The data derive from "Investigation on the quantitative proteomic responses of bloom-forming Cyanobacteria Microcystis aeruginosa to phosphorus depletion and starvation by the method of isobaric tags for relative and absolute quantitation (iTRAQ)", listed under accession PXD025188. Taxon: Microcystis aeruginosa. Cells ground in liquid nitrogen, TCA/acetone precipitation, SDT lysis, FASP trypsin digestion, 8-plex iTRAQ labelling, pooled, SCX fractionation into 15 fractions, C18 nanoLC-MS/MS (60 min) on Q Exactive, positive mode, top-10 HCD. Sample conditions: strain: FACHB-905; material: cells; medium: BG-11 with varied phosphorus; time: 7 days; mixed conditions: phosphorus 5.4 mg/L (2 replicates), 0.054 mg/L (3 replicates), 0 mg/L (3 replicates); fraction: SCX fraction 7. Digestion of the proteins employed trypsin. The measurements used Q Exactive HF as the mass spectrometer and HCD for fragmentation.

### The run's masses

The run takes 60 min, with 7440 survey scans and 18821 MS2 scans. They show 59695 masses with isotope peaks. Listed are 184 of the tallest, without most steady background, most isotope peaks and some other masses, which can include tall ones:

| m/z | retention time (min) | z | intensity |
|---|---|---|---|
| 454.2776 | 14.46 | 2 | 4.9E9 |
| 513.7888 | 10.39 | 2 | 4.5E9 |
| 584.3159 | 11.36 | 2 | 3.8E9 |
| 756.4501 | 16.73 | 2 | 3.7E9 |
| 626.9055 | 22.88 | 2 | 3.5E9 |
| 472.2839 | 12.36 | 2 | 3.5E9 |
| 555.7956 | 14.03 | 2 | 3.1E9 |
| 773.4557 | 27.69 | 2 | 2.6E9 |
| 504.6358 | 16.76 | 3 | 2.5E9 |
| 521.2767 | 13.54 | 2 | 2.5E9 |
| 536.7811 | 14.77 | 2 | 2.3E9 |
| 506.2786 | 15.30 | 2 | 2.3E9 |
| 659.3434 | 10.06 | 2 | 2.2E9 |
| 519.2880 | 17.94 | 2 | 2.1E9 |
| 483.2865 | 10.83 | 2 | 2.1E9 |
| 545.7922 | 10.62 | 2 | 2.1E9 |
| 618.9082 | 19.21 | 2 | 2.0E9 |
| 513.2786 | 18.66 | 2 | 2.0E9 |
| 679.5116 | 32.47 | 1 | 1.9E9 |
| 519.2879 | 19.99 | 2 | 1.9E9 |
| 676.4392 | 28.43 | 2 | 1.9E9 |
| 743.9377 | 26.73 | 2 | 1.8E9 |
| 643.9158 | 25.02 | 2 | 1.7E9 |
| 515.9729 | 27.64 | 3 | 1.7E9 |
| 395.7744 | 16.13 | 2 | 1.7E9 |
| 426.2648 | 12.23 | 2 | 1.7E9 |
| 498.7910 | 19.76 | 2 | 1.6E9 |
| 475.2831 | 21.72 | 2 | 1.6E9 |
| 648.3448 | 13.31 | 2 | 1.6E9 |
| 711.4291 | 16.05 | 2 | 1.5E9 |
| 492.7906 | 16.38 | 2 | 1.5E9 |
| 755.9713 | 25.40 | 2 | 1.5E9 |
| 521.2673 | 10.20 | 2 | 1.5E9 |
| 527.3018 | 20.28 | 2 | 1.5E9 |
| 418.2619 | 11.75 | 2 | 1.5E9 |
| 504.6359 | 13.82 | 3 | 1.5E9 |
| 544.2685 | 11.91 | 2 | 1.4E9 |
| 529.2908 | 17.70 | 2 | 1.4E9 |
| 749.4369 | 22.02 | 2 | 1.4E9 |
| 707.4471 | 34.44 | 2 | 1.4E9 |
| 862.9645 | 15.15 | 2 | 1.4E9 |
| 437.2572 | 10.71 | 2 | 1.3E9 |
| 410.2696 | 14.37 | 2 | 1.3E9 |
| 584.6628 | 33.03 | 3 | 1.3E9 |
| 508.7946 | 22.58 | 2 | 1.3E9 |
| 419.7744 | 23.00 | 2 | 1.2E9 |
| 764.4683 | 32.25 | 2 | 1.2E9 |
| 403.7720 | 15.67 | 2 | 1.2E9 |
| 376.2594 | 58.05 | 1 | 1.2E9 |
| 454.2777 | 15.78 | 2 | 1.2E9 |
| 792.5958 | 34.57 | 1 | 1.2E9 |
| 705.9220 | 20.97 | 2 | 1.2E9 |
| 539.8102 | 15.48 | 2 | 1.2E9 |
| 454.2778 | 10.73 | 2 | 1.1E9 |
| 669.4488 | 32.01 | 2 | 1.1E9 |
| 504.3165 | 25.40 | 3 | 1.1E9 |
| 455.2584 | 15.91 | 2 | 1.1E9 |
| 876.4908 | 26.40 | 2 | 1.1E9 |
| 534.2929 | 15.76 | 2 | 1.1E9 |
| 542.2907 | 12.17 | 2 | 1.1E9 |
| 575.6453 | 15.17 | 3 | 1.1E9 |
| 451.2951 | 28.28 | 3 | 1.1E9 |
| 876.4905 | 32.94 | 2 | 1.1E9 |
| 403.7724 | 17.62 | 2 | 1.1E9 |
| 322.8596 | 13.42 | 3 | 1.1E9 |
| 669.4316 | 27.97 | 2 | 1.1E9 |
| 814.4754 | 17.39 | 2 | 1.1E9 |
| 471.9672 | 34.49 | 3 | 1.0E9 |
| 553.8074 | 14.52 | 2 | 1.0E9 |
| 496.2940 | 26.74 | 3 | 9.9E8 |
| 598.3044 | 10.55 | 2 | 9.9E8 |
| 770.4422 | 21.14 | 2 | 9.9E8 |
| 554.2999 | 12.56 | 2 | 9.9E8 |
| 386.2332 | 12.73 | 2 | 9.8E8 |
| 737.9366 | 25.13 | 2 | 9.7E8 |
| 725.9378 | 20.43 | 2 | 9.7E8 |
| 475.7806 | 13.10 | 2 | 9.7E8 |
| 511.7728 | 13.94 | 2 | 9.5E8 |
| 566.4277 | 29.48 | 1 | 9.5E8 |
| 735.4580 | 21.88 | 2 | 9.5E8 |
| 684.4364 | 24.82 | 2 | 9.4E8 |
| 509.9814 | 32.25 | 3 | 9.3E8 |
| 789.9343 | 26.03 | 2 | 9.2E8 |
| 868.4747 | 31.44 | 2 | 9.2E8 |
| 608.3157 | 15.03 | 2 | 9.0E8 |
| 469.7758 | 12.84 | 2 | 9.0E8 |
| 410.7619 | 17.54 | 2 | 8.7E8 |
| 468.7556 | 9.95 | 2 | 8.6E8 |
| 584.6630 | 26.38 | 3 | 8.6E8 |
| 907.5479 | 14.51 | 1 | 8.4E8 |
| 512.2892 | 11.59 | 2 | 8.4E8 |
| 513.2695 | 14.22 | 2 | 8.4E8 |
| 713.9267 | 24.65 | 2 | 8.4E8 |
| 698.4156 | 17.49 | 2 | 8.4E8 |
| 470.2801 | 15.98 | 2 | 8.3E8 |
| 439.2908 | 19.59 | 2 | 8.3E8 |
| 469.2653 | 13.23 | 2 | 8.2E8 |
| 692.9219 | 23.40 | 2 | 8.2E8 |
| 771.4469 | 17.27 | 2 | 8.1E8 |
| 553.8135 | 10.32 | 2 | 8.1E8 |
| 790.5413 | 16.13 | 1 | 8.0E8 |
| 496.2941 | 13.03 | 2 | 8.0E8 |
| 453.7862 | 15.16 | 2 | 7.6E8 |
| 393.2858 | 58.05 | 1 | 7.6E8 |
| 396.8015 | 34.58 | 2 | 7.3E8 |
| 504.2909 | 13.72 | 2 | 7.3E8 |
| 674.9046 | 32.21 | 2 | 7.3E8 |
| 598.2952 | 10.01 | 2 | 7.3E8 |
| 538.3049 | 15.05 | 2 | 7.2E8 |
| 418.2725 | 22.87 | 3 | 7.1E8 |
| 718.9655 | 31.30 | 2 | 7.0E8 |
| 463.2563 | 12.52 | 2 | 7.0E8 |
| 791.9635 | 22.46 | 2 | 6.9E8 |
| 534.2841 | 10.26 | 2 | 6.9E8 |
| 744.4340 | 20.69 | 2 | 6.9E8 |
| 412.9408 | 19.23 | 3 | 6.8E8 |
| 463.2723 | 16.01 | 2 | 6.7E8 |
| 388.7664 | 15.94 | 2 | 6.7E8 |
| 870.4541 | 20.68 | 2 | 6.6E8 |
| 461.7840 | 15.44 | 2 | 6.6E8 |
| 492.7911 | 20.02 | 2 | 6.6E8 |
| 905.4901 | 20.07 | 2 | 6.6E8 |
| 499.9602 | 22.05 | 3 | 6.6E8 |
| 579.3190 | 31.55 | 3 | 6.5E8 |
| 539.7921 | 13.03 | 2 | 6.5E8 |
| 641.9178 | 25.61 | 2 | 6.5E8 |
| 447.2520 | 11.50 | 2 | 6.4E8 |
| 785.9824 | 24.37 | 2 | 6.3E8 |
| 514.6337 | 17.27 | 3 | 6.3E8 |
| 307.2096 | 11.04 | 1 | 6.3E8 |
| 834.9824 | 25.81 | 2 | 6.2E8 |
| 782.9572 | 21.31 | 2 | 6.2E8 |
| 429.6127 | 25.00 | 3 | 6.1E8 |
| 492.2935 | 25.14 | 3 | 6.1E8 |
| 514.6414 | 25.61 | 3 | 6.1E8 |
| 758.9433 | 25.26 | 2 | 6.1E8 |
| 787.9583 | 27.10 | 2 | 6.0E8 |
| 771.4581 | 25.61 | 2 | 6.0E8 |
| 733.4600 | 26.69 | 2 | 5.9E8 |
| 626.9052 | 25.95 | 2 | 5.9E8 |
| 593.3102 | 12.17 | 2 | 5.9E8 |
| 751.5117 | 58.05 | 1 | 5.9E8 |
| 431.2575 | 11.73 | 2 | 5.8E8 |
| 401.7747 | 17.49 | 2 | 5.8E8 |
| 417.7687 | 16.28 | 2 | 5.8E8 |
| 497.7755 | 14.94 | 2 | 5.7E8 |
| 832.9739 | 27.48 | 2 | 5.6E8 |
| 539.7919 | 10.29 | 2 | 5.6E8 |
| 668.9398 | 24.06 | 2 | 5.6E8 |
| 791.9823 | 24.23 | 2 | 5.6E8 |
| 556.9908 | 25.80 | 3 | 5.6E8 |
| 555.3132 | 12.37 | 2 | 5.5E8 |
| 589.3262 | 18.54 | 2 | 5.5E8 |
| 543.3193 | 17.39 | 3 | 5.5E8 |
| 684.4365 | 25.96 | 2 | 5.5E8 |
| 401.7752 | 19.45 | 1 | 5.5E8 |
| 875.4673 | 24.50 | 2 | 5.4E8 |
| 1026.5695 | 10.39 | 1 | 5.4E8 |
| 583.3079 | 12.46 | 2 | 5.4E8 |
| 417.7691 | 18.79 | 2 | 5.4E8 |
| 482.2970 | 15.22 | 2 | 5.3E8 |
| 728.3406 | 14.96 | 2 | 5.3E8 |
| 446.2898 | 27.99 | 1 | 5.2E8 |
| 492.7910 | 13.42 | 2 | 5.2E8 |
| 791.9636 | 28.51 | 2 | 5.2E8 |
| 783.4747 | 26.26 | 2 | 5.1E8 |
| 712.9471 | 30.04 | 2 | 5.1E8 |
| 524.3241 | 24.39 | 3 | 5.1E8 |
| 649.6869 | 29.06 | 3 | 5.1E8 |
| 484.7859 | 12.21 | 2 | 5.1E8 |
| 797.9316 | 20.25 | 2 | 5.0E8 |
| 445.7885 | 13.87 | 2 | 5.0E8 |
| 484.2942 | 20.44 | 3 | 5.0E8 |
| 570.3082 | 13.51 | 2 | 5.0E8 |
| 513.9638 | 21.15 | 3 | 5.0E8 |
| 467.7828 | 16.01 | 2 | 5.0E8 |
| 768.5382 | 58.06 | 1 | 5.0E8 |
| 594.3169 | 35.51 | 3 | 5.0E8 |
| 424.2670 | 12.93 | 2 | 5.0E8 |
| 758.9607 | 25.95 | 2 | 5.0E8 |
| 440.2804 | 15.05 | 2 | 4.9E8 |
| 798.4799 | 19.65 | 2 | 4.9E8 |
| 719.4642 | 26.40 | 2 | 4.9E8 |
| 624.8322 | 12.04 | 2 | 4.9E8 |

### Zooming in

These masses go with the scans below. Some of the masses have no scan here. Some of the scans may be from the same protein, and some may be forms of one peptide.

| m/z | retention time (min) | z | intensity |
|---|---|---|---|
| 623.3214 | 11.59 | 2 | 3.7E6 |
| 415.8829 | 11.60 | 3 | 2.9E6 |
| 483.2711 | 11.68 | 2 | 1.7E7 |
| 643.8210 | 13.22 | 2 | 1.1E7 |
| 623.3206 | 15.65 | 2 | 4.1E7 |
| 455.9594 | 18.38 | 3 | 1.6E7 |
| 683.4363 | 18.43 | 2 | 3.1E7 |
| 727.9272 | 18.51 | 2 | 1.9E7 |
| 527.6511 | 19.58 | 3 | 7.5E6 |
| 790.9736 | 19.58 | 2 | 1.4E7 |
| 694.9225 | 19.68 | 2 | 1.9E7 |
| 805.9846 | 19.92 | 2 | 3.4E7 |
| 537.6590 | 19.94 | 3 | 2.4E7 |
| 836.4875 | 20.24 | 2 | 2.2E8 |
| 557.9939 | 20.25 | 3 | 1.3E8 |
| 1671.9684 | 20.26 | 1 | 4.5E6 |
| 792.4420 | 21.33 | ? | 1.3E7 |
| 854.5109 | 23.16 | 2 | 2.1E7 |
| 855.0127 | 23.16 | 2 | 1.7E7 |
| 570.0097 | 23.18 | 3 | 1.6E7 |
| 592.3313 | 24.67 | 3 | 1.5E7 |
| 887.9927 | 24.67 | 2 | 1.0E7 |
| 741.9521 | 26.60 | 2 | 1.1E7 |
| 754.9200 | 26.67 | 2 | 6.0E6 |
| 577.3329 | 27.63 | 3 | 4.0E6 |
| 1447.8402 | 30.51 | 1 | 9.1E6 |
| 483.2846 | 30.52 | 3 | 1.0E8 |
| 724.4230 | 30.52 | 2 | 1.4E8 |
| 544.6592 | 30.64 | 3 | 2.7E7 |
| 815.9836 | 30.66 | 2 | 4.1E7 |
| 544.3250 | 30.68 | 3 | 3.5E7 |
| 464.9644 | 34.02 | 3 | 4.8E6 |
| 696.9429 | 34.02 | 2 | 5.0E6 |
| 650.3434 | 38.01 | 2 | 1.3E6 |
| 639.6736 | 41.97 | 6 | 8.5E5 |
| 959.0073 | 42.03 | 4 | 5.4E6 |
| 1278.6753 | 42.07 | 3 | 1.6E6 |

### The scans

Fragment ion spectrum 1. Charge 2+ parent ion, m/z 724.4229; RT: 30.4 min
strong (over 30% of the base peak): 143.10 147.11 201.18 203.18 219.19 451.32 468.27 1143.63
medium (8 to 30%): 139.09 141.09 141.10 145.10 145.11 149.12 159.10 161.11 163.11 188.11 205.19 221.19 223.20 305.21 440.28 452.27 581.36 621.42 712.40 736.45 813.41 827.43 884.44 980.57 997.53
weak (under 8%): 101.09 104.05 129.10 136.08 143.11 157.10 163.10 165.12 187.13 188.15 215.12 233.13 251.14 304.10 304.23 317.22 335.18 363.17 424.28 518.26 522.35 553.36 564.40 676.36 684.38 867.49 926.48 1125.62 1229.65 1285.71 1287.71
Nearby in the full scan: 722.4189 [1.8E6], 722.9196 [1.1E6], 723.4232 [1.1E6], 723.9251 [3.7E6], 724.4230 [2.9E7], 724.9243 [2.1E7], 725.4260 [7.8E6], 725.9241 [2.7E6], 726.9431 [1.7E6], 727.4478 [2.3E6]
Peak annotations: 451.32 -> y1, 564.40 -> y2, 621.42 -> y3, 736.45 -> y4, 867.49 -> y5, 980.57 -> y6, 468.27 -> b1, 581.36 -> b2, 712.40 -> b3, 827.43 -> b4, 884.44 -> b5, 997.53 -> b6, 440.28 -> a1, 553.36 -> a2, 304.10 -> internal MDG, 104.05 -> imm. M, 136.08 -> imm. Y, 305.21 -> tag ion
Likeliest peptide: (+304.21)-YLMDGLK(+304.21) - 99%
Protein: Beta sliding clamp (dnaN, B0JPW5)

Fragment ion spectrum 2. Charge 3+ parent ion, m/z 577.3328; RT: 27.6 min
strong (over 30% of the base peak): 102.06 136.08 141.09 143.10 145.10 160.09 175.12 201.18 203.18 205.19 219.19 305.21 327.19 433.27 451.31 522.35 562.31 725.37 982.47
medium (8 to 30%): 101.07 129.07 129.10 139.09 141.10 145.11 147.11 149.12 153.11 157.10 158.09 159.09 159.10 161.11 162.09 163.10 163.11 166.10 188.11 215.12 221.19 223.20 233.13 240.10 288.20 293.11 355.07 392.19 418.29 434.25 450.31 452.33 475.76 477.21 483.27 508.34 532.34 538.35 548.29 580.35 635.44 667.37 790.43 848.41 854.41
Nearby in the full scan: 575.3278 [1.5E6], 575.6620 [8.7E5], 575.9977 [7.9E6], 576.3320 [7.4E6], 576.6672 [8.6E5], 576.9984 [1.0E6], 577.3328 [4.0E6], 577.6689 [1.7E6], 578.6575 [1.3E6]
Peak annotations: 451.31 -> y1, 522.35 -> y2, 635.44 -> y3, 433.27 -> b1, 562.31 -> b2, 725.37 -> b3, 854.41 -> b4, 982.47 -> b5, 101.07 -> imm. Q, 102.06 -> imm. E, 136.08 -> imm. Y, 305.21 -> tag ion
Likeliest peptide: (+304.21)-QEYEQLIAK(+304.21) - 99%
Protein: Keratin, type I cytoskeletal 9 (KRT9, P35527, Homo sapiens) (or a close relative), a common contaminant

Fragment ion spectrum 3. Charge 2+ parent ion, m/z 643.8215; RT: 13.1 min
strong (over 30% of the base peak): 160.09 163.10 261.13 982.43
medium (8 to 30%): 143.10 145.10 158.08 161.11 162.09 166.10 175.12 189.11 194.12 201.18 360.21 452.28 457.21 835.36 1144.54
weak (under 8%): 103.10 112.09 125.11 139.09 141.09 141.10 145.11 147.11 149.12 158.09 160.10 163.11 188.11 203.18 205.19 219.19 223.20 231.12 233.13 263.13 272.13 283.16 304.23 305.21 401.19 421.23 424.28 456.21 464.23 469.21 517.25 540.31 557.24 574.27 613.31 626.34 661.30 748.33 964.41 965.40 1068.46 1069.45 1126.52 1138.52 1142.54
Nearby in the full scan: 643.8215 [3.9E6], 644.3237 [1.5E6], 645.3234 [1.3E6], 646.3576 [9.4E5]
Peak annotations: 175.12 -> y1, 517.25 -> y7, 574.27 -> y8, 661.30 -> y9, 748.33 -> y10, 835.36 -> y11, 452.28 -> b1, 626.34 -> b3, 158.09 -> y1-NH3, 272.13 -> y3-NH3, 557.24 -> y8-NH3, 424.28 -> a1, 112.09 -> imm. R-NH3
Likeliest peptide: (+304.21)-FSSSGGGGGGGR - 90%
Protein: Keratin, type I cytoskeletal 9 (KRT9, P35527, Homo sapiens) (or a close relative), a common contaminant

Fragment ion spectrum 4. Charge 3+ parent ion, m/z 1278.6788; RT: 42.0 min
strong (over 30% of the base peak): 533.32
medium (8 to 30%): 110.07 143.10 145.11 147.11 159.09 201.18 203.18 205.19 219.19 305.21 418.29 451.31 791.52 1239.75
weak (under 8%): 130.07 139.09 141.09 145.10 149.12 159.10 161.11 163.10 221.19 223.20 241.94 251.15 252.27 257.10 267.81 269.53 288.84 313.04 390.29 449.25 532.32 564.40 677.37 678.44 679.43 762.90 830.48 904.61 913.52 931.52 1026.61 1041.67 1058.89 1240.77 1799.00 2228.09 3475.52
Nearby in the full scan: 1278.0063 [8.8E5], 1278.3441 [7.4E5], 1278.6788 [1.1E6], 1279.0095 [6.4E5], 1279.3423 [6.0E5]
Peak annotations: 451.31 -> y1, 564.40 -> y2, 678.44 -> y3, 791.52 -> y4, 904.61 -> y5, 1041.67 -> y6, 1239.75 -> y8, 418.29 -> b1, 533.32 -> b2, 830.48 -> b5, 931.52 -> b6, 913.52 -> b6-H2O, 1026.61 -> b7-H2O, 390.29 -> a1, 251.15 -> internal HL, 449.25 -> internal PTHL, 110.07 -> imm. H, 159.09 -> imm. W, 305.21 -> tag ion
Likeliest peptide: (+304.21)-LDPSLTLGC(+57.02)GTWGGNSISENVEPTHLLNIK(+304.21) picked at isotope +3 - 80%; else (+304.21)-LDPSLTLGC(+57.02)GTWGGN(+0.98)SISENVEPTHLLNIK(+304.21) picked at isotope +2 - 5%
Protein: Aldehyde-alcohol dehydrogenase (MAE_49340, B0JW13)

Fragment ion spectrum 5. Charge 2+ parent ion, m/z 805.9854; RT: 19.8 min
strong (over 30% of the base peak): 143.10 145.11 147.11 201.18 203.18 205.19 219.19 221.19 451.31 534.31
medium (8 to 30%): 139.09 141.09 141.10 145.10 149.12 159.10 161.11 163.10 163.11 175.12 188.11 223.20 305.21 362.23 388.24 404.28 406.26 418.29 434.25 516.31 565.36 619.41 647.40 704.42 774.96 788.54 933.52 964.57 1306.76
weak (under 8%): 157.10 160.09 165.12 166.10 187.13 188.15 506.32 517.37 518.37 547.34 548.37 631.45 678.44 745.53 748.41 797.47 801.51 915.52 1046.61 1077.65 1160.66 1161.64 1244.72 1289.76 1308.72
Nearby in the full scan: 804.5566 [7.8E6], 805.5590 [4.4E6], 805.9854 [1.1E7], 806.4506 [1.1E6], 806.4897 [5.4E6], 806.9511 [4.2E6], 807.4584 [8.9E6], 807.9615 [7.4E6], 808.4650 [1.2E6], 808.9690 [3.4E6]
Peak annotations: 451.31 -> y1, 565.36 -> y2, 678.44 -> y3, 964.57 -> y6, 1077.65 -> y7, 406.26 -> b1, 534.31 -> b2, 647.40 -> b3, 704.42 -> b4, 933.52 -> b6, 1046.61 -> b7, 1160.66 -> b8, 516.31 -> b2-H2O, 915.52 -> b6-H2O, 506.32 -> a2, 619.41 -> a3, 797.47 -> p-NH3^2+, 305.21 -> tag ion
Likeliest peptide: (+304.21)-TQIGTQINK(+304.21) - 95%
Protein: Uncharacterized protein (MAE_26730, B0JIJ7)

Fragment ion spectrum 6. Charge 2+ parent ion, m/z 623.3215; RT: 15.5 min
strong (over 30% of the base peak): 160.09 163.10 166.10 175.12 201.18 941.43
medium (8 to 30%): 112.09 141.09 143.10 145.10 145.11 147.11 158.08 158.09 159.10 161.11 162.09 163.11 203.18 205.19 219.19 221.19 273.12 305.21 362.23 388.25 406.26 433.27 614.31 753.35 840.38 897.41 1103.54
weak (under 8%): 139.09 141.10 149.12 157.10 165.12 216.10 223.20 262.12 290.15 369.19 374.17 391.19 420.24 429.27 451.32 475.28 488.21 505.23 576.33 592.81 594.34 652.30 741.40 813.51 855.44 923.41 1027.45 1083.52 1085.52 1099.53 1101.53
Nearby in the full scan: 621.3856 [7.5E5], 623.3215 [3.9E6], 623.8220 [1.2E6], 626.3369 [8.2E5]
Peak annotations: 175.12 -> y1, 290.15 -> y2, 391.19 -> y3, 505.23 -> y4, 652.30 -> y5, 753.35 -> y6, 840.38 -> y7, 406.26 -> b1, 594.34 -> b3, 741.40 -> b4, 855.44 -> b5, 158.09 -> y1-NH3, 273.12 -> y2-NH3, 374.17 -> y3-NH3, 488.21 -> y4-NH3, 475.28 -> b2-H2O, 576.33 -> b3-H2O, 614.31 -> p-H2O^2+, 112.09 -> imm. R-NH3, 305.21 -> tag ion
Likeliest peptide: (+304.21)-TSTFNTDR - 99%
Protein: GDP-mannose 4,6-dehydratase (gmd, B0JKM4)

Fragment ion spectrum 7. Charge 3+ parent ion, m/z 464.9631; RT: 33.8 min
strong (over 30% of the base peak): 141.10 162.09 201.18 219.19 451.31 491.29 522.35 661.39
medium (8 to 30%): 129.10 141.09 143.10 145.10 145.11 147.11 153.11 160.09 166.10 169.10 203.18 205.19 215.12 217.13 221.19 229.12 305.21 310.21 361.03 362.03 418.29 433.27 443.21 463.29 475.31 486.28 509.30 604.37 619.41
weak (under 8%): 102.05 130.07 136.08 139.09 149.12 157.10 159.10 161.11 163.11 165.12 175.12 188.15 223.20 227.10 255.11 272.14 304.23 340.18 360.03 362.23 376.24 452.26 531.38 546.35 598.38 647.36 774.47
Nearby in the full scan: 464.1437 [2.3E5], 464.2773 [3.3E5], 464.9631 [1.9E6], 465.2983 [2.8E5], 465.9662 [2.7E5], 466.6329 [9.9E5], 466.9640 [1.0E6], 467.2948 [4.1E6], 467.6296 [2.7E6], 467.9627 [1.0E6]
Peak annotations: 451.31 -> y1, 522.35 -> y2, 619.41 -> y3, 310.21 -> y3^2+, 491.29 -> b1, 604.37 -> b2, 661.39 -> b3, 774.47 -> b4, 463.29 -> a1, 305.21 -> tag ion
Likeliest peptide: (+304.21)-WLGLPAK(+304.21) - 99%
Protein: Geranylgeranyl reductase (MAE_26130, B0JID7)

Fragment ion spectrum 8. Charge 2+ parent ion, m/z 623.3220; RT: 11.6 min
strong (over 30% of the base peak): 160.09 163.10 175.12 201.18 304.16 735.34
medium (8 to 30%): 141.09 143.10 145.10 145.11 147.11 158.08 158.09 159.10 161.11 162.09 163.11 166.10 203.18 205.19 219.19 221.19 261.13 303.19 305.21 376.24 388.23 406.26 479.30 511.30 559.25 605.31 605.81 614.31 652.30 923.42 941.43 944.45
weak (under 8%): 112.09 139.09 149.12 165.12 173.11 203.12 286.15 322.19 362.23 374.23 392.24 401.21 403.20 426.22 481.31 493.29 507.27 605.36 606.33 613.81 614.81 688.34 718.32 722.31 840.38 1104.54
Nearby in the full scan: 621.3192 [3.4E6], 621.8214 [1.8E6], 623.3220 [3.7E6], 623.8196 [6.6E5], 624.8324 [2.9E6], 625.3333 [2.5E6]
Same precursor as scan 6, but 4 min earlier. Shared peaks include scan 6's b1, y1, y5 and y7.
Peak annotations: 175.12 -> y1, 652.30 -> y5, 840.38 -> y7, 406.26 -> b1, 493.29 -> b2, 158.09 -> y1-NH3, 735.34 -> y6-H2O, 614.31 -> p-H2O^2+, 614.81 -> p-NH3^2+, 112.09 -> imm. R-NH3
Likeliest peptide: (+304.21)-TSTFNTDR - 95%
Protein: GDP-mannose 4,6-dehydratase (gmd, B0JKM4)

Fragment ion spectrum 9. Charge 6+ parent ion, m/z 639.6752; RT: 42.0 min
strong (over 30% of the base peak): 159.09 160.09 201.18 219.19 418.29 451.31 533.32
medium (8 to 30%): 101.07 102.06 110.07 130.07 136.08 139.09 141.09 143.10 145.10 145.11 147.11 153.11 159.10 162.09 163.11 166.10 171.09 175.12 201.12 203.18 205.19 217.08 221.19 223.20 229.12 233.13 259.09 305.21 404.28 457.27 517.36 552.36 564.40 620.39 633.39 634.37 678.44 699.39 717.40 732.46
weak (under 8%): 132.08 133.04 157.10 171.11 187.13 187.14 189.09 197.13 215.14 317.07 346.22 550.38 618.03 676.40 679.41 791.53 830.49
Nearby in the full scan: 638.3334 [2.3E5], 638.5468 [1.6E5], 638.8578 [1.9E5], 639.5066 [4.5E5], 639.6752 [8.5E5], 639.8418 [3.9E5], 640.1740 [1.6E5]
Peak annotations: 451.31 -> y1, 564.40 -> y2, 678.44 -> y3, 791.53 -> y4, 620.39 -> y8^2+, 418.29 -> b1, 533.32 -> b2, 717.40 -> b4, 830.49 -> b5, 676.40 -> y9-NH3^2+, 699.39 -> b4-H2O, 102.06 -> imm. E, 110.07 -> imm. H, 133.04 -> imm. C(cam), 159.09 -> imm. W, 305.21 -> tag ion
Likeliest peptide: (+304.21)-LDPSLTLGC(+57.02)GTWGGNSISENVEPTHLLNIK(+304.21) picked at isotope +2 - 75%; else (+304.21)-LDPSLTLGC(+57.02)GTWGGN(+0.98)SISENVEPTHLLNIK(+304.21) picked at isotope +1 - 10%; else (+304.21)-LDPSLTLGC(+57.02)GTWGGNSISEN(+0.98)VEPTHLLNIK(+304.21) picked at isotope +1 - 5%
Protein: Aldehyde-alcohol dehydrogenase (MAE_49340, B0JW13)

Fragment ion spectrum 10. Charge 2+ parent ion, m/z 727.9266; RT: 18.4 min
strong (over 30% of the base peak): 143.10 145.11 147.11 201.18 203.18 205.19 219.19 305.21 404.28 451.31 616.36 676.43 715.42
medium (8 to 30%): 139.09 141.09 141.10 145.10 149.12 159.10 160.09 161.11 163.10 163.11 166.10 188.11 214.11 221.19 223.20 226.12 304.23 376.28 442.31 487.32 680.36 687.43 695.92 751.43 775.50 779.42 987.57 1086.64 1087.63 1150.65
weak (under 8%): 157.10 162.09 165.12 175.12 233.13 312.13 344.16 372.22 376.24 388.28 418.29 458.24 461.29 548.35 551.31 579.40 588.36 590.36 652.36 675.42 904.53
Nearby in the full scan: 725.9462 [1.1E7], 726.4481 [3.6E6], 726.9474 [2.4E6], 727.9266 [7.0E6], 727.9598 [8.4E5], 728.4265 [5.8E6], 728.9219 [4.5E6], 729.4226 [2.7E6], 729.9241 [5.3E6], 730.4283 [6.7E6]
Peak annotations: 451.31 -> y1, 676.43 -> y3, 775.50 -> y4, 904.53 -> y5, 404.28 -> b1, 551.31 -> b2, 680.36 -> b3, 779.42 -> b4, 987.57 -> y6-CH4SO, 487.32 -> b2-CH4SO, 616.36 -> b3-CH4SO, 715.42 -> b4-CH4SO, 376.28 -> a1, 652.36 -> a3, 751.43 -> a4, 695.92 -> p-CH4SO^2+, 305.21 -> tag ion
Likeliest peptide: (+304.21)-VM(+15.99)EVPQK(+304.21) - 98%
Protein: GDP-mannose 4,6-dehydratase (gmd, B0JKM4)

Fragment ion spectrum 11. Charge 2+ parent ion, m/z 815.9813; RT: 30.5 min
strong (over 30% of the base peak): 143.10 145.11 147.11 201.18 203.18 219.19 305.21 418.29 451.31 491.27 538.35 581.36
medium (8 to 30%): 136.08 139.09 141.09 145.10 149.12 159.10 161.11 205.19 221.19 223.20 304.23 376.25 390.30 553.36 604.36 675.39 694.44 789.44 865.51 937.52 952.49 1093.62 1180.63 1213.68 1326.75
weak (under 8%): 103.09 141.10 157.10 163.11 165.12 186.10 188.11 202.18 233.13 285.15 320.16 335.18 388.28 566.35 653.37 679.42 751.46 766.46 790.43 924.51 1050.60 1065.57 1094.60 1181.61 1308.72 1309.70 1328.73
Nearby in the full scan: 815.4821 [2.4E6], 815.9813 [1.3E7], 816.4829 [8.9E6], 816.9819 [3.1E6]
Peak annotations: 451.31 -> y1, 538.35 -> y2, 653.37 -> y3, 766.46 -> y4, 937.52 -> y6, 1050.60 -> y7, 1213.68 -> y8, 418.29 -> b1, 581.36 -> b2, 694.44 -> b3, 751.46 -> b4, 865.51 -> b5, 1093.62 -> b7, 1180.63 -> b8, 390.30 -> a1, 553.36 -> a2, 285.15 -> internal LGN, 136.08 -> imm. Y, 305.21 -> tag ion
Likeliest peptide: (+304.21)-LYLGNLDSK(+304.21) - 99%
Protein: GDP-mannose 4,6-dehydratase (gmd, B0JKM4)

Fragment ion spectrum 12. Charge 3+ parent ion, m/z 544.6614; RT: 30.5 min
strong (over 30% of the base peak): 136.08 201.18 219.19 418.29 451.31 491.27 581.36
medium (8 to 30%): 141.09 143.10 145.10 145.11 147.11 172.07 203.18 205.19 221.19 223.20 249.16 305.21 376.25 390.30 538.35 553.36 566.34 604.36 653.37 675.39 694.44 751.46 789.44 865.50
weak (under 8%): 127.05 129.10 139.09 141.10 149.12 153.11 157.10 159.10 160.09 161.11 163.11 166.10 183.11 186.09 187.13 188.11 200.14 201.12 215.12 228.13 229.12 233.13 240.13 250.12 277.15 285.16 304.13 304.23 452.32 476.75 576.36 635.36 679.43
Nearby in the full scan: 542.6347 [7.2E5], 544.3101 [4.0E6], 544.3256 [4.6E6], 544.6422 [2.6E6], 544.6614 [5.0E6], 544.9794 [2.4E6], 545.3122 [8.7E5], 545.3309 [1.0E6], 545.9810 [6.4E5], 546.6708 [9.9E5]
Peak annotations: 451.31 -> y1, 538.35 -> y2, 653.37 -> y3, 418.29 -> b1, 581.36 -> b2, 694.44 -> b3, 751.46 -> b4, 865.50 -> b5, 635.36 -> y3-H2O, 390.30 -> a1, 553.36 -> a2, 172.07 -> internal GN, 200.14 -> internal NL-CO, 201.12 -> internal LD-CO, 228.13 -> internal NL, 229.12 -> internal LD, 249.16 -> internal YL-CO, 277.15 -> internal YL, 285.16 -> internal LGN, 136.08 -> imm. Y, 305.21 -> tag ion
Likeliest peptide: (+304.21)-LYLGNLDSK(+304.21) picked at isotope +1 - 99%
Protein: GDP-mannose 4,6-dehydratase (gmd, B0JKM4)

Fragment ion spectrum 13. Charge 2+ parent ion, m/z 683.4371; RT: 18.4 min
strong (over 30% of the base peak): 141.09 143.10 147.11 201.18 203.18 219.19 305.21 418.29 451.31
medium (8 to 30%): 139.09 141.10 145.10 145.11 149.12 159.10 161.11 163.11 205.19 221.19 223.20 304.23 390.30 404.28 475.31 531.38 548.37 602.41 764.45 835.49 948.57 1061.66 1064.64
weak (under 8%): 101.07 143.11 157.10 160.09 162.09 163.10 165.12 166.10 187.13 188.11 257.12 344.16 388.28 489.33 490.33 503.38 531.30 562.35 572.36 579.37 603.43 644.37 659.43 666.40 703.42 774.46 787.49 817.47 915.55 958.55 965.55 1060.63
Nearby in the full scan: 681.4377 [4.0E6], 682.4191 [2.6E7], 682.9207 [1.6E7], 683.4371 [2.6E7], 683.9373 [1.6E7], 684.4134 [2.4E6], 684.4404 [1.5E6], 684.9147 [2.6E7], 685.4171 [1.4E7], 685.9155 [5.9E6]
Peak annotations: 451.31 -> y1, 579.37 -> y2, 764.45 -> y4, 835.49 -> y5, 948.57 -> y6, 418.29 -> b1, 531.38 -> b2, 602.41 -> b3, 659.43 -> b4, 787.49 -> b5, 915.55 -> b6, 562.35 -> y2-NH3, 390.30 -> a1, 503.38 -> a2, 257.12 -> internal AGQ, 101.07 -> imm. Q, 305.21 -> tag ion
Likeliest peptide: (+304.21)-IIAGQQK(+304.21) - 90%
Protein: GDP-mannose 4,6-dehydratase (gmd, B0JKM4)

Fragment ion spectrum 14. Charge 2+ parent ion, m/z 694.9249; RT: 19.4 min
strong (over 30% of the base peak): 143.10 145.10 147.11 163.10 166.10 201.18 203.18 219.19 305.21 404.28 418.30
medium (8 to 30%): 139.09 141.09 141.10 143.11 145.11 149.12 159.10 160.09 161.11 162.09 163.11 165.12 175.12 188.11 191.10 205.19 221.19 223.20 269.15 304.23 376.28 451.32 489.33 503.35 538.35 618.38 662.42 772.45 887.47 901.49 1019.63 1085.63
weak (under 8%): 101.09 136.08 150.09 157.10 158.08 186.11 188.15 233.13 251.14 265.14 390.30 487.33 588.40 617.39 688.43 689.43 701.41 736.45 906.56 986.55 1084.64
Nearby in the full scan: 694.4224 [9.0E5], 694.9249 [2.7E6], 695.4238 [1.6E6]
Peak annotations: 451.32 -> y1, 538.35 -> y2, 701.41 -> y3, 772.45 -> y4, 404.28 -> b1, 503.35 -> b2, 617.39 -> b3, 688.43 -> b4, 376.28 -> a1, 136.08 -> imm. Y, 305.21 -> tag ion
Likeliest peptide: (+304.21)-VVNAYSK(+304.21) - 85%
Protein: Band 7 domain-containing protein (MAE_36860, B0JNS8)

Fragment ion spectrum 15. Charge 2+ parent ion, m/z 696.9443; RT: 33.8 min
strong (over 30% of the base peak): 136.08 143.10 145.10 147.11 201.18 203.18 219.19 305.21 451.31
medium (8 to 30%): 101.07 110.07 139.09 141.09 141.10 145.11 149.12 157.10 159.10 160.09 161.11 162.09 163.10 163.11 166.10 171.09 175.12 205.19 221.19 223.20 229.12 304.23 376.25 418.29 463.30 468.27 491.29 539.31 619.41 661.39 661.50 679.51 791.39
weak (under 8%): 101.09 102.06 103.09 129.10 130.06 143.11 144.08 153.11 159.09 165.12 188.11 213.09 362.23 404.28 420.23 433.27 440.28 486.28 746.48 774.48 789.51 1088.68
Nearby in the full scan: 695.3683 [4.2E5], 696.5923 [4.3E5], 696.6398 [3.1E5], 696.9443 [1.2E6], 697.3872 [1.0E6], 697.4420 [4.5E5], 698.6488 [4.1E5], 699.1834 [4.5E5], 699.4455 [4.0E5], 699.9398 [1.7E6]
The same neutral mass as scan 7, at another charge and at about the same time. The peaks in common include that scan's b1, b3, b4, y1 and y3.
Peak annotations: 451.31 -> y1, 619.41 -> y3, 789.51 -> y5, 491.29 -> b1, 661.39 -> b3, 774.48 -> b4, 463.30 -> a1, 746.48 -> a4, 159.09 -> imm. W, 305.21 -> tag ion
Likeliest peptide: (+304.21)-WLGLPAK(+304.21) - 90%
Protein: Geranylgeranyl reductase (MAE_26130, B0JID7)

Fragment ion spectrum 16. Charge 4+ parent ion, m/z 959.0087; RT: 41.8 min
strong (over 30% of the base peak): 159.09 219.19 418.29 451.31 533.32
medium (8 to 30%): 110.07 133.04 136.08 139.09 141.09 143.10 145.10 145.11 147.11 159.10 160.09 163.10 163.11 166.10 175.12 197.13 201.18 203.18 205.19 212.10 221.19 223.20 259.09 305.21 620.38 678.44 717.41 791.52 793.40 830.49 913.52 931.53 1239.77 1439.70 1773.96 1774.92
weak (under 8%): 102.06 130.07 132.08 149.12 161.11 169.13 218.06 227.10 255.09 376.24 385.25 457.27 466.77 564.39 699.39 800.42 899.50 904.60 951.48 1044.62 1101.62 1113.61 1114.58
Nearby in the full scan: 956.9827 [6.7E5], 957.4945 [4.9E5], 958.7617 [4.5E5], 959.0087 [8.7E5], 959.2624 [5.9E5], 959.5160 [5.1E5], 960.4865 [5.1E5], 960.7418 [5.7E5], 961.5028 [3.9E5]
Peak annotations: 451.31 -> y1, 564.39 -> y2, 678.44 -> y3, 791.52 -> y4, 904.60 -> y5, 1239.77 -> y8, 620.38 -> y8^2+, 899.50 -> y13^2+, 1113.61 -> y18^2+, 418.29 -> b1, 533.32 -> b2, 717.41 -> b4, 830.49 -> b5, 931.53 -> b6, 1044.62 -> b7, 699.39 -> b4-H2O, 913.52 -> b6-H2O, 218.06 -> internal GC(+57.02), 227.10 -> internal EP, 102.06 -> imm. E, 110.07 -> imm. H, 133.04 -> imm. C(cam), 159.09 -> imm. W, 305.21 -> tag ion
Likeliest peptide: (+304.21)-LDPSLTLGC(+57.02)GTWGGNSISENVEPTHLLNIK(+304.21) picked at isotope +2 - 85%
Protein: Aldehyde-alcohol dehydrogenase (MAE_49340, B0JW13)

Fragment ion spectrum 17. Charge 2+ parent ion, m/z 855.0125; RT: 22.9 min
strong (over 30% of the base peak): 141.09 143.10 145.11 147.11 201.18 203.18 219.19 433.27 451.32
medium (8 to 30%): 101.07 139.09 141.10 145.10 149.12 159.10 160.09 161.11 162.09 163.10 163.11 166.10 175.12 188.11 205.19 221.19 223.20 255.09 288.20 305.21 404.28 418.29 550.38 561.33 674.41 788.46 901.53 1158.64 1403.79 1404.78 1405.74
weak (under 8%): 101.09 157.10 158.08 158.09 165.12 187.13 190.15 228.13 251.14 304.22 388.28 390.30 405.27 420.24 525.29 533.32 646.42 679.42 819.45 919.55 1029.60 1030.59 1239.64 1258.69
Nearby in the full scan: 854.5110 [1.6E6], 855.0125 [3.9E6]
Peak annotations: 451.32 -> y1, 550.38 -> y2, 679.42 -> y3, 433.27 -> b1, 561.33 -> b2, 674.41 -> b3, 788.46 -> b4, 901.53 -> b5, 1029.60 -> b6, 1158.64 -> b7, 405.27 -> a1, 533.32 -> a2, 646.42 -> a3, 101.07 -> imm. Q, 305.21 -> tag ion
Likeliest peptide: (+304.21)-QQLNIQEVK(+304.21) picked at isotope +1 - 99%
Protein: Uncharacterized protein (MAE_26730, B0JIJ7)

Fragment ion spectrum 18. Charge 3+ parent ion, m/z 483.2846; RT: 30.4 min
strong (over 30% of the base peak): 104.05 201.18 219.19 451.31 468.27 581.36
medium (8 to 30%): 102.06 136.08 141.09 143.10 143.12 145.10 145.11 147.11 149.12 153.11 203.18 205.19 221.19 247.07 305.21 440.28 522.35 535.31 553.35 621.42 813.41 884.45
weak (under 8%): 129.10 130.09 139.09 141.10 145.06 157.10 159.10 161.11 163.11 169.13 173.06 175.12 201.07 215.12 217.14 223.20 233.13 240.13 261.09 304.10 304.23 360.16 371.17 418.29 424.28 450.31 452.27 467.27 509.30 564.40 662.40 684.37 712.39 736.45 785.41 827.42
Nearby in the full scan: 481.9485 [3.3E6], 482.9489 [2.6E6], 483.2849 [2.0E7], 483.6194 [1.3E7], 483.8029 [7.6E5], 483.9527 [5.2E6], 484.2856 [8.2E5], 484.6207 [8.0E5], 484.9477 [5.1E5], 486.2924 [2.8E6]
The same neutral mass as scan 1, at another charge and at about the same time. Recurring here: scan 1's b2, b3, b4, b5, y1, y2, y3 and y4.
Peak annotations: 451.31 -> y1, 564.40 -> y2, 621.42 -> y3, 736.45 -> y4, 468.27 -> b1, 581.36 -> b2, 712.39 -> b3, 827.42 -> b4, 884.45 -> b5, 440.28 -> a1, 145.06 -> internal DG-CO, 173.06 -> internal DG, 247.07 -> internal MD, 304.10 -> internal MDG, 360.16 -> internal LMD, 104.05 -> imm. M, 136.08 -> imm. Y, 305.21 -> tag ion
Likeliest peptide: (+304.21)-YLMDGLK(+304.21) - 99%
Protein: Beta sliding clamp (dnaN, B0JPW5)

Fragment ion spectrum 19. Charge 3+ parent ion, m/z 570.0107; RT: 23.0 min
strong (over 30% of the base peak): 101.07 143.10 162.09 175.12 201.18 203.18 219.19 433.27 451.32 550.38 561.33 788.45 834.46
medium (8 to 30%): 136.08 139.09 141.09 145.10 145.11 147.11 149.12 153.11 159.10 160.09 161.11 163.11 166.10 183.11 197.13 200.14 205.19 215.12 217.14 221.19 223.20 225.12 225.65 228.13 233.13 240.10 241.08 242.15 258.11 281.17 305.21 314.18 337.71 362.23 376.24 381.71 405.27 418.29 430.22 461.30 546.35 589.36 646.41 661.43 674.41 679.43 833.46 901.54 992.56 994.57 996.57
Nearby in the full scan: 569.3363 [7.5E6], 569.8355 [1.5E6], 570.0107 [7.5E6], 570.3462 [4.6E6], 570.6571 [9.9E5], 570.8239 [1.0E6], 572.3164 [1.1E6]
Peak annotations: 451.32 -> y1, 550.38 -> y2, 679.43 -> y3, 433.27 -> b1, 561.33 -> b2, 674.41 -> b3, 788.45 -> b4, 901.54 -> b5, 405.27 -> a1, 646.41 -> a3, 101.07 -> imm. Q, 305.21 -> tag ion
Likeliest peptide: (+304.21)-QQLNIQEVK(+304.21) - 99%
Protein: Uncharacterized protein (MAE_26730, B0JIJ7)

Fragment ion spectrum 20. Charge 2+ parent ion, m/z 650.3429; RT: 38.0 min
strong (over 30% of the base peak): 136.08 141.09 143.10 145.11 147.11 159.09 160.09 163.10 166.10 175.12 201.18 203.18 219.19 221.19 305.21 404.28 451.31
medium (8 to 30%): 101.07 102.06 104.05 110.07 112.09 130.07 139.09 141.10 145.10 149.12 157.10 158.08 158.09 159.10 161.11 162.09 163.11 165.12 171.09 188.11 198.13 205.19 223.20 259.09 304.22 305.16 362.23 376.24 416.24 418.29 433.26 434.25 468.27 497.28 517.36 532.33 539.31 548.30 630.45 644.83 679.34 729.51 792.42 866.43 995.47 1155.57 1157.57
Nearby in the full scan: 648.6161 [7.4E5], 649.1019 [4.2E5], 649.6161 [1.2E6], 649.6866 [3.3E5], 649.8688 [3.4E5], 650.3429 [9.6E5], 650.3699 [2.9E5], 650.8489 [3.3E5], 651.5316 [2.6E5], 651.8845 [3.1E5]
Peak annotations: 175.12 -> y1, 866.43 -> y6, 434.25 -> b1, 548.30 -> b2, 679.34 -> b3, 792.42 -> b4, 158.09 -> y1-NH3, 305.16 -> y2-NH3, 102.06 -> imm. E, 104.05 -> imm. M, 112.09 -> imm. R-NH3, 159.09 -> imm. W
Likeliest peptide: (+304.21)-ENMLWFR - 95%
Protein: Aldehyde-alcohol dehydrogenase (MAE_49340, B0JW13)

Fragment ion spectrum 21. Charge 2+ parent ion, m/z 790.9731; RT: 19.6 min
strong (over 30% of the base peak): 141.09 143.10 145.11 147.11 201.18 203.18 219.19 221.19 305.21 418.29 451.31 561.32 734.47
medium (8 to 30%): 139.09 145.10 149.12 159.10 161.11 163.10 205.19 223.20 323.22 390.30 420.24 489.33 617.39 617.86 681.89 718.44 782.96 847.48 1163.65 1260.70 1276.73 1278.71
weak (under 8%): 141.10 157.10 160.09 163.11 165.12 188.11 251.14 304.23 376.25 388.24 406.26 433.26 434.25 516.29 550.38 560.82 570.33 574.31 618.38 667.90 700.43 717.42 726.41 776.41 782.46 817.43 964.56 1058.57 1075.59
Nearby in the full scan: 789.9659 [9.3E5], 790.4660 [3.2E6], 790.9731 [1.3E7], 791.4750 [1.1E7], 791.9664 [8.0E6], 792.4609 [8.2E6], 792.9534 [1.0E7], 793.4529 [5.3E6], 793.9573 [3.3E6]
Peak annotations: 451.31 -> y1, 550.38 -> y2, 734.47 -> y4, 964.56 -> y6, 1163.65 -> y8, 418.29 -> b1, 489.33 -> b2, 617.39 -> b3, 718.44 -> b4, 847.48 -> b5, 1075.59 -> y7-NH3, 700.43 -> b4-H2O, 390.30 -> a1, 782.46 -> p-NH3^2+
Likeliest peptide: (+304.21)-LAQTEPSVK(+304.21) - 99%
Protein: Band 7 domain-containing protein (MAE_36860, B0JNS8)

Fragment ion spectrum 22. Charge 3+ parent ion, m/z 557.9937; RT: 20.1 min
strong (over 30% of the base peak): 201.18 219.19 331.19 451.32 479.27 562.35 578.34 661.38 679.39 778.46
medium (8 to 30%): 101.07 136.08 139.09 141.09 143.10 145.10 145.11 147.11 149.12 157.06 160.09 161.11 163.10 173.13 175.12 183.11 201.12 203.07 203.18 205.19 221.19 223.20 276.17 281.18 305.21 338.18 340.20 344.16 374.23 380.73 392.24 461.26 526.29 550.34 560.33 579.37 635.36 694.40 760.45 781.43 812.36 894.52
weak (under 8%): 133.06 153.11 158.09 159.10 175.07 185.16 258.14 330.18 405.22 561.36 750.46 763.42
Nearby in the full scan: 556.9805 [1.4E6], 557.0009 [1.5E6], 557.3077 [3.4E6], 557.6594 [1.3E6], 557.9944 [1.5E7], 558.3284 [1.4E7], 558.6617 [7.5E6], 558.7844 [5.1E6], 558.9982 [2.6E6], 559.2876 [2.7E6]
Peak annotations: 451.32 -> y1, 579.37 -> y2, 694.40 -> y3, 781.43 -> y4, 894.52 -> y5, 392.24 -> b1, 479.27 -> b2, 578.34 -> b3, 679.39 -> b4, 778.46 -> b5, 562.35 -> y2-NH3, 763.42 -> y4-H2O, 461.26 -> b2-H2O, 560.33 -> b3-H2O, 661.38 -> b4-H2O, 760.45 -> b5-H2O, 550.34 -> a3, 750.46 -> a5, 173.13 -> internal VT-CO, 175.07 -> internal SD-CO, 183.11 -> internal VT-H2O, 201.12 -> internal VT, 203.07 -> internal SD, 101.07 -> imm. Q, 305.21 -> tag ion
Likeliest peptide: (+304.21)-SSVTVISDQK(+304.21) - 99%
Protein: Thioredoxin (trxA, B0JHU8)

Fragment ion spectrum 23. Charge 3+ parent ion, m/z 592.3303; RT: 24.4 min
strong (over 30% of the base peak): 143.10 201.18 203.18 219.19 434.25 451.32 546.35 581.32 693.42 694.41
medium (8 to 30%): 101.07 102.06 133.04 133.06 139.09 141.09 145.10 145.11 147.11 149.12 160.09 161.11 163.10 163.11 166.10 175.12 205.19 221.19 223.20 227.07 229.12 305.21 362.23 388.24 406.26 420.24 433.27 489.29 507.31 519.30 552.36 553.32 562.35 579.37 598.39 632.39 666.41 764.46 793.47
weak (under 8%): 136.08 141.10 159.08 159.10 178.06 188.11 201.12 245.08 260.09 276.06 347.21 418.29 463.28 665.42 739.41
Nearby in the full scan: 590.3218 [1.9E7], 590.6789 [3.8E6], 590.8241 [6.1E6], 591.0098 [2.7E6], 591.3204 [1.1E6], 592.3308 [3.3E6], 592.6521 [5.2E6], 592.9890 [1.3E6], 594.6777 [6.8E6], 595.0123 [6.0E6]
Peak annotations: 451.32 -> y1, 552.36 -> y2, 362.23 -> b1, 433.27 -> b2, 546.35 -> b3, 693.42 -> b4, 764.46 -> b5, 665.42 -> a4, 102.06 -> imm. E, 305.21 -> tag ion
Likeliest peptide: (+304.21)-GALFAASGDETK(+304.21) - 95%
Protein: Beta sliding clamp (dnaN, B0JPW5)

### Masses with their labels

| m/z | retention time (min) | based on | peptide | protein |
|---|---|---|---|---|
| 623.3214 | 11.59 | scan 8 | (+304.21)-TSTFNTDR | gmd |
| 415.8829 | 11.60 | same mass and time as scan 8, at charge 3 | (+304.21)-TSTFNTDR | gmd |
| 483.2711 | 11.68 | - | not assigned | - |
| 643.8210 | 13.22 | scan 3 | (+304.21)-FSSSGGGGGGGR | KRT9 of Homo sapiens (or a close relative), a contaminant |
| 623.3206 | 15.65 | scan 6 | (+304.21)-TSTFNTDR | gmd |
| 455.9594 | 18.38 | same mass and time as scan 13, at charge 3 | (+304.21)-IIAGQQK(+304.21) | gmd |
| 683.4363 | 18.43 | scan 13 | (+304.21)-IIAGQQK(+304.21) | gmd |
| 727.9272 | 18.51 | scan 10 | (+304.21)-VM(+15.99)EVPQK(+304.21) | gmd |
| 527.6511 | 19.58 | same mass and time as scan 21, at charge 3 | (+304.21)-LAQTEPSVK(+304.21) | Band 7 domain-containing protein (B0JNS8) |
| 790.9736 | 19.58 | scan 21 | (+304.21)-LAQTEPSVK(+304.21) | Band 7 domain-containing protein (B0JNS8) |
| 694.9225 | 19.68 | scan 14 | (+304.21)-VVNAYSK(+304.21) | Band 7 domain-containing protein (B0JNS8) |
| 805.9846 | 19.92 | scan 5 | (+304.21)-TQIGTQINK(+304.21) | Uncharacterized protein (B0JIJ7) |
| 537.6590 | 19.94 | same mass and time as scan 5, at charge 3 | (+304.21)-TQIGTQINK(+304.21) | Uncharacterized protein (B0JIJ7) |
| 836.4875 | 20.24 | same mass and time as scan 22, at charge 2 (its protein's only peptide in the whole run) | (+304.21)-SSVTVISDQK(+304.21) | trxA (rests on one peptide) |
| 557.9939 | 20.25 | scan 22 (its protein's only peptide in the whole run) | (+304.21)-SSVTVISDQK(+304.21) | trxA (rests on one peptide) |
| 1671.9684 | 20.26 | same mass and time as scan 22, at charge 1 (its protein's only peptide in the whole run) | (+304.21)-SSVTVISDQK(+304.21) | trxA (rests on one peptide) |
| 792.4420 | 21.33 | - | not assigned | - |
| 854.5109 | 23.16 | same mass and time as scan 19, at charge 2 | (+304.21)-QQLNIQEVK(+304.21) | Uncharacterized protein (B0JIJ7) |
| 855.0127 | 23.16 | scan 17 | (+304.21)-QQLNIQEVK(+304.21) picked at isotope +1 | Uncharacterized protein (B0JIJ7) |
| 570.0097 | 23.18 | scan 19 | (+304.21)-QQLNIQEVK(+304.21) | Uncharacterized protein (B0JIJ7) |
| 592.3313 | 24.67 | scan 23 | (+304.21)-GALFAASGDETK(+304.21) | dnaN |
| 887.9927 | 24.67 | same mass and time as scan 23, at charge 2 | (+304.21)-GALFAASGDETK(+304.21) | dnaN |
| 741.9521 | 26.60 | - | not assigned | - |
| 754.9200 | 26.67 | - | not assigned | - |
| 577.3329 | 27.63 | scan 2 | (+304.21)-QEYEQLIAK(+304.21) | KRT9 of Homo sapiens (or a close relative), a contaminant |
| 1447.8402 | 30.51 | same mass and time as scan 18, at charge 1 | (+304.21)-YLMDGLK(+304.21) | dnaN |
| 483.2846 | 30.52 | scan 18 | (+304.21)-YLMDGLK(+304.21) | dnaN |
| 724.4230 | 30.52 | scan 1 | (+304.21)-YLMDGLK(+304.21) | dnaN |
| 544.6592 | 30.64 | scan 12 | (+304.21)-LYLGNLDSK(+304.21) picked at isotope +1 | gmd |
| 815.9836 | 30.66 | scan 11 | (+304.21)-LYLGNLDSK(+304.21) | gmd |
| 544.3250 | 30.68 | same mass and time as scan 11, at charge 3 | (+304.21)-LYLGNLDSK(+304.21) | gmd |
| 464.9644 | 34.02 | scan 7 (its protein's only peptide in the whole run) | (+304.21)-WLGLPAK(+304.21) | Geranylgeranyl reductase (B0JID7) (rests on one peptide) |
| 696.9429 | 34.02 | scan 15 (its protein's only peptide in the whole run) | (+304.21)-WLGLPAK(+304.21) | Geranylgeranyl reductase (B0JID7) (rests on one peptide) |
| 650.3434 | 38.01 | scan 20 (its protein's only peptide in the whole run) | (+304.21)-ENMLWFR | Aldehyde-alcohol dehydrogenase (B0JW13) (rests on one peptide) |
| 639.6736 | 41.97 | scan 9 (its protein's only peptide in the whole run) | (+304.21)-LDPSLTLGC(+57.02)GTWGGNSISENVEPTHLLNIK(+304.21) picked at isotope +2 (uncertain) | Aldehyde-alcohol dehydrogenase (B0JW13) (rests on one peptide) |
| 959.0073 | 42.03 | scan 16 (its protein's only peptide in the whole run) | (+304.21)-LDPSLTLGC(+57.02)GTWGGNSISENVEPTHLLNIK(+304.21) picked at isotope +2 | Aldehyde-alcohol dehydrogenase (B0JW13) (rests on one peptide) |
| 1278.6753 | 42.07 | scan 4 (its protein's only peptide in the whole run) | (+304.21)-LDPSLTLGC(+57.02)GTWGGNSISENVEPTHLLNIK(+304.21) picked at isotope +3 (uncertain) | Aldehyde-alcohol dehydrogenase (B0JW13) (rests on one peptide) |

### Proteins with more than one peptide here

- Scans 1, 18 and 23: 2 peptides of Beta sliding clamp (dnaN, B0JPW5). These scans cover residues 148-159 and 337-343 of its 382 residues.
- Scans 2 and 3: 2 peptides of Keratin, type I cytoskeletal 9 (KRT9, P35527, Homo sapiens), a common contaminant. These scans cover residues 35-46 and 328-336 of its 623 residues.
- Scans 4, 9, 16 and 20: 2 peptides of Aldehyde-alcohol dehydrogenase (MAE_49340, B0JW13). These scans cover residues 412-441 and 448-454 of its 888 residues.
- Scans 5, 17 and 19: 2 peptides of Uncharacterized protein (MAE_26730, B0JIJ7). These scans cover residues 104-112 and 116-124 of its 134 residues.
- Scans 6, 8, 10, 11, 12 and 13: 4 peptides of GDP-mannose 4,6-dehydratase (gmd, B0JKM4). These scans cover residues 38-45, 144-150, 212-218 and 220-228 of its 360 residues.
- Scans 14 and 21: 2 peptides of Band 7 domain-containing protein (MAE_36860, B0JNS8). These scans cover residues 83-89 and 406-414 of its 427 residues.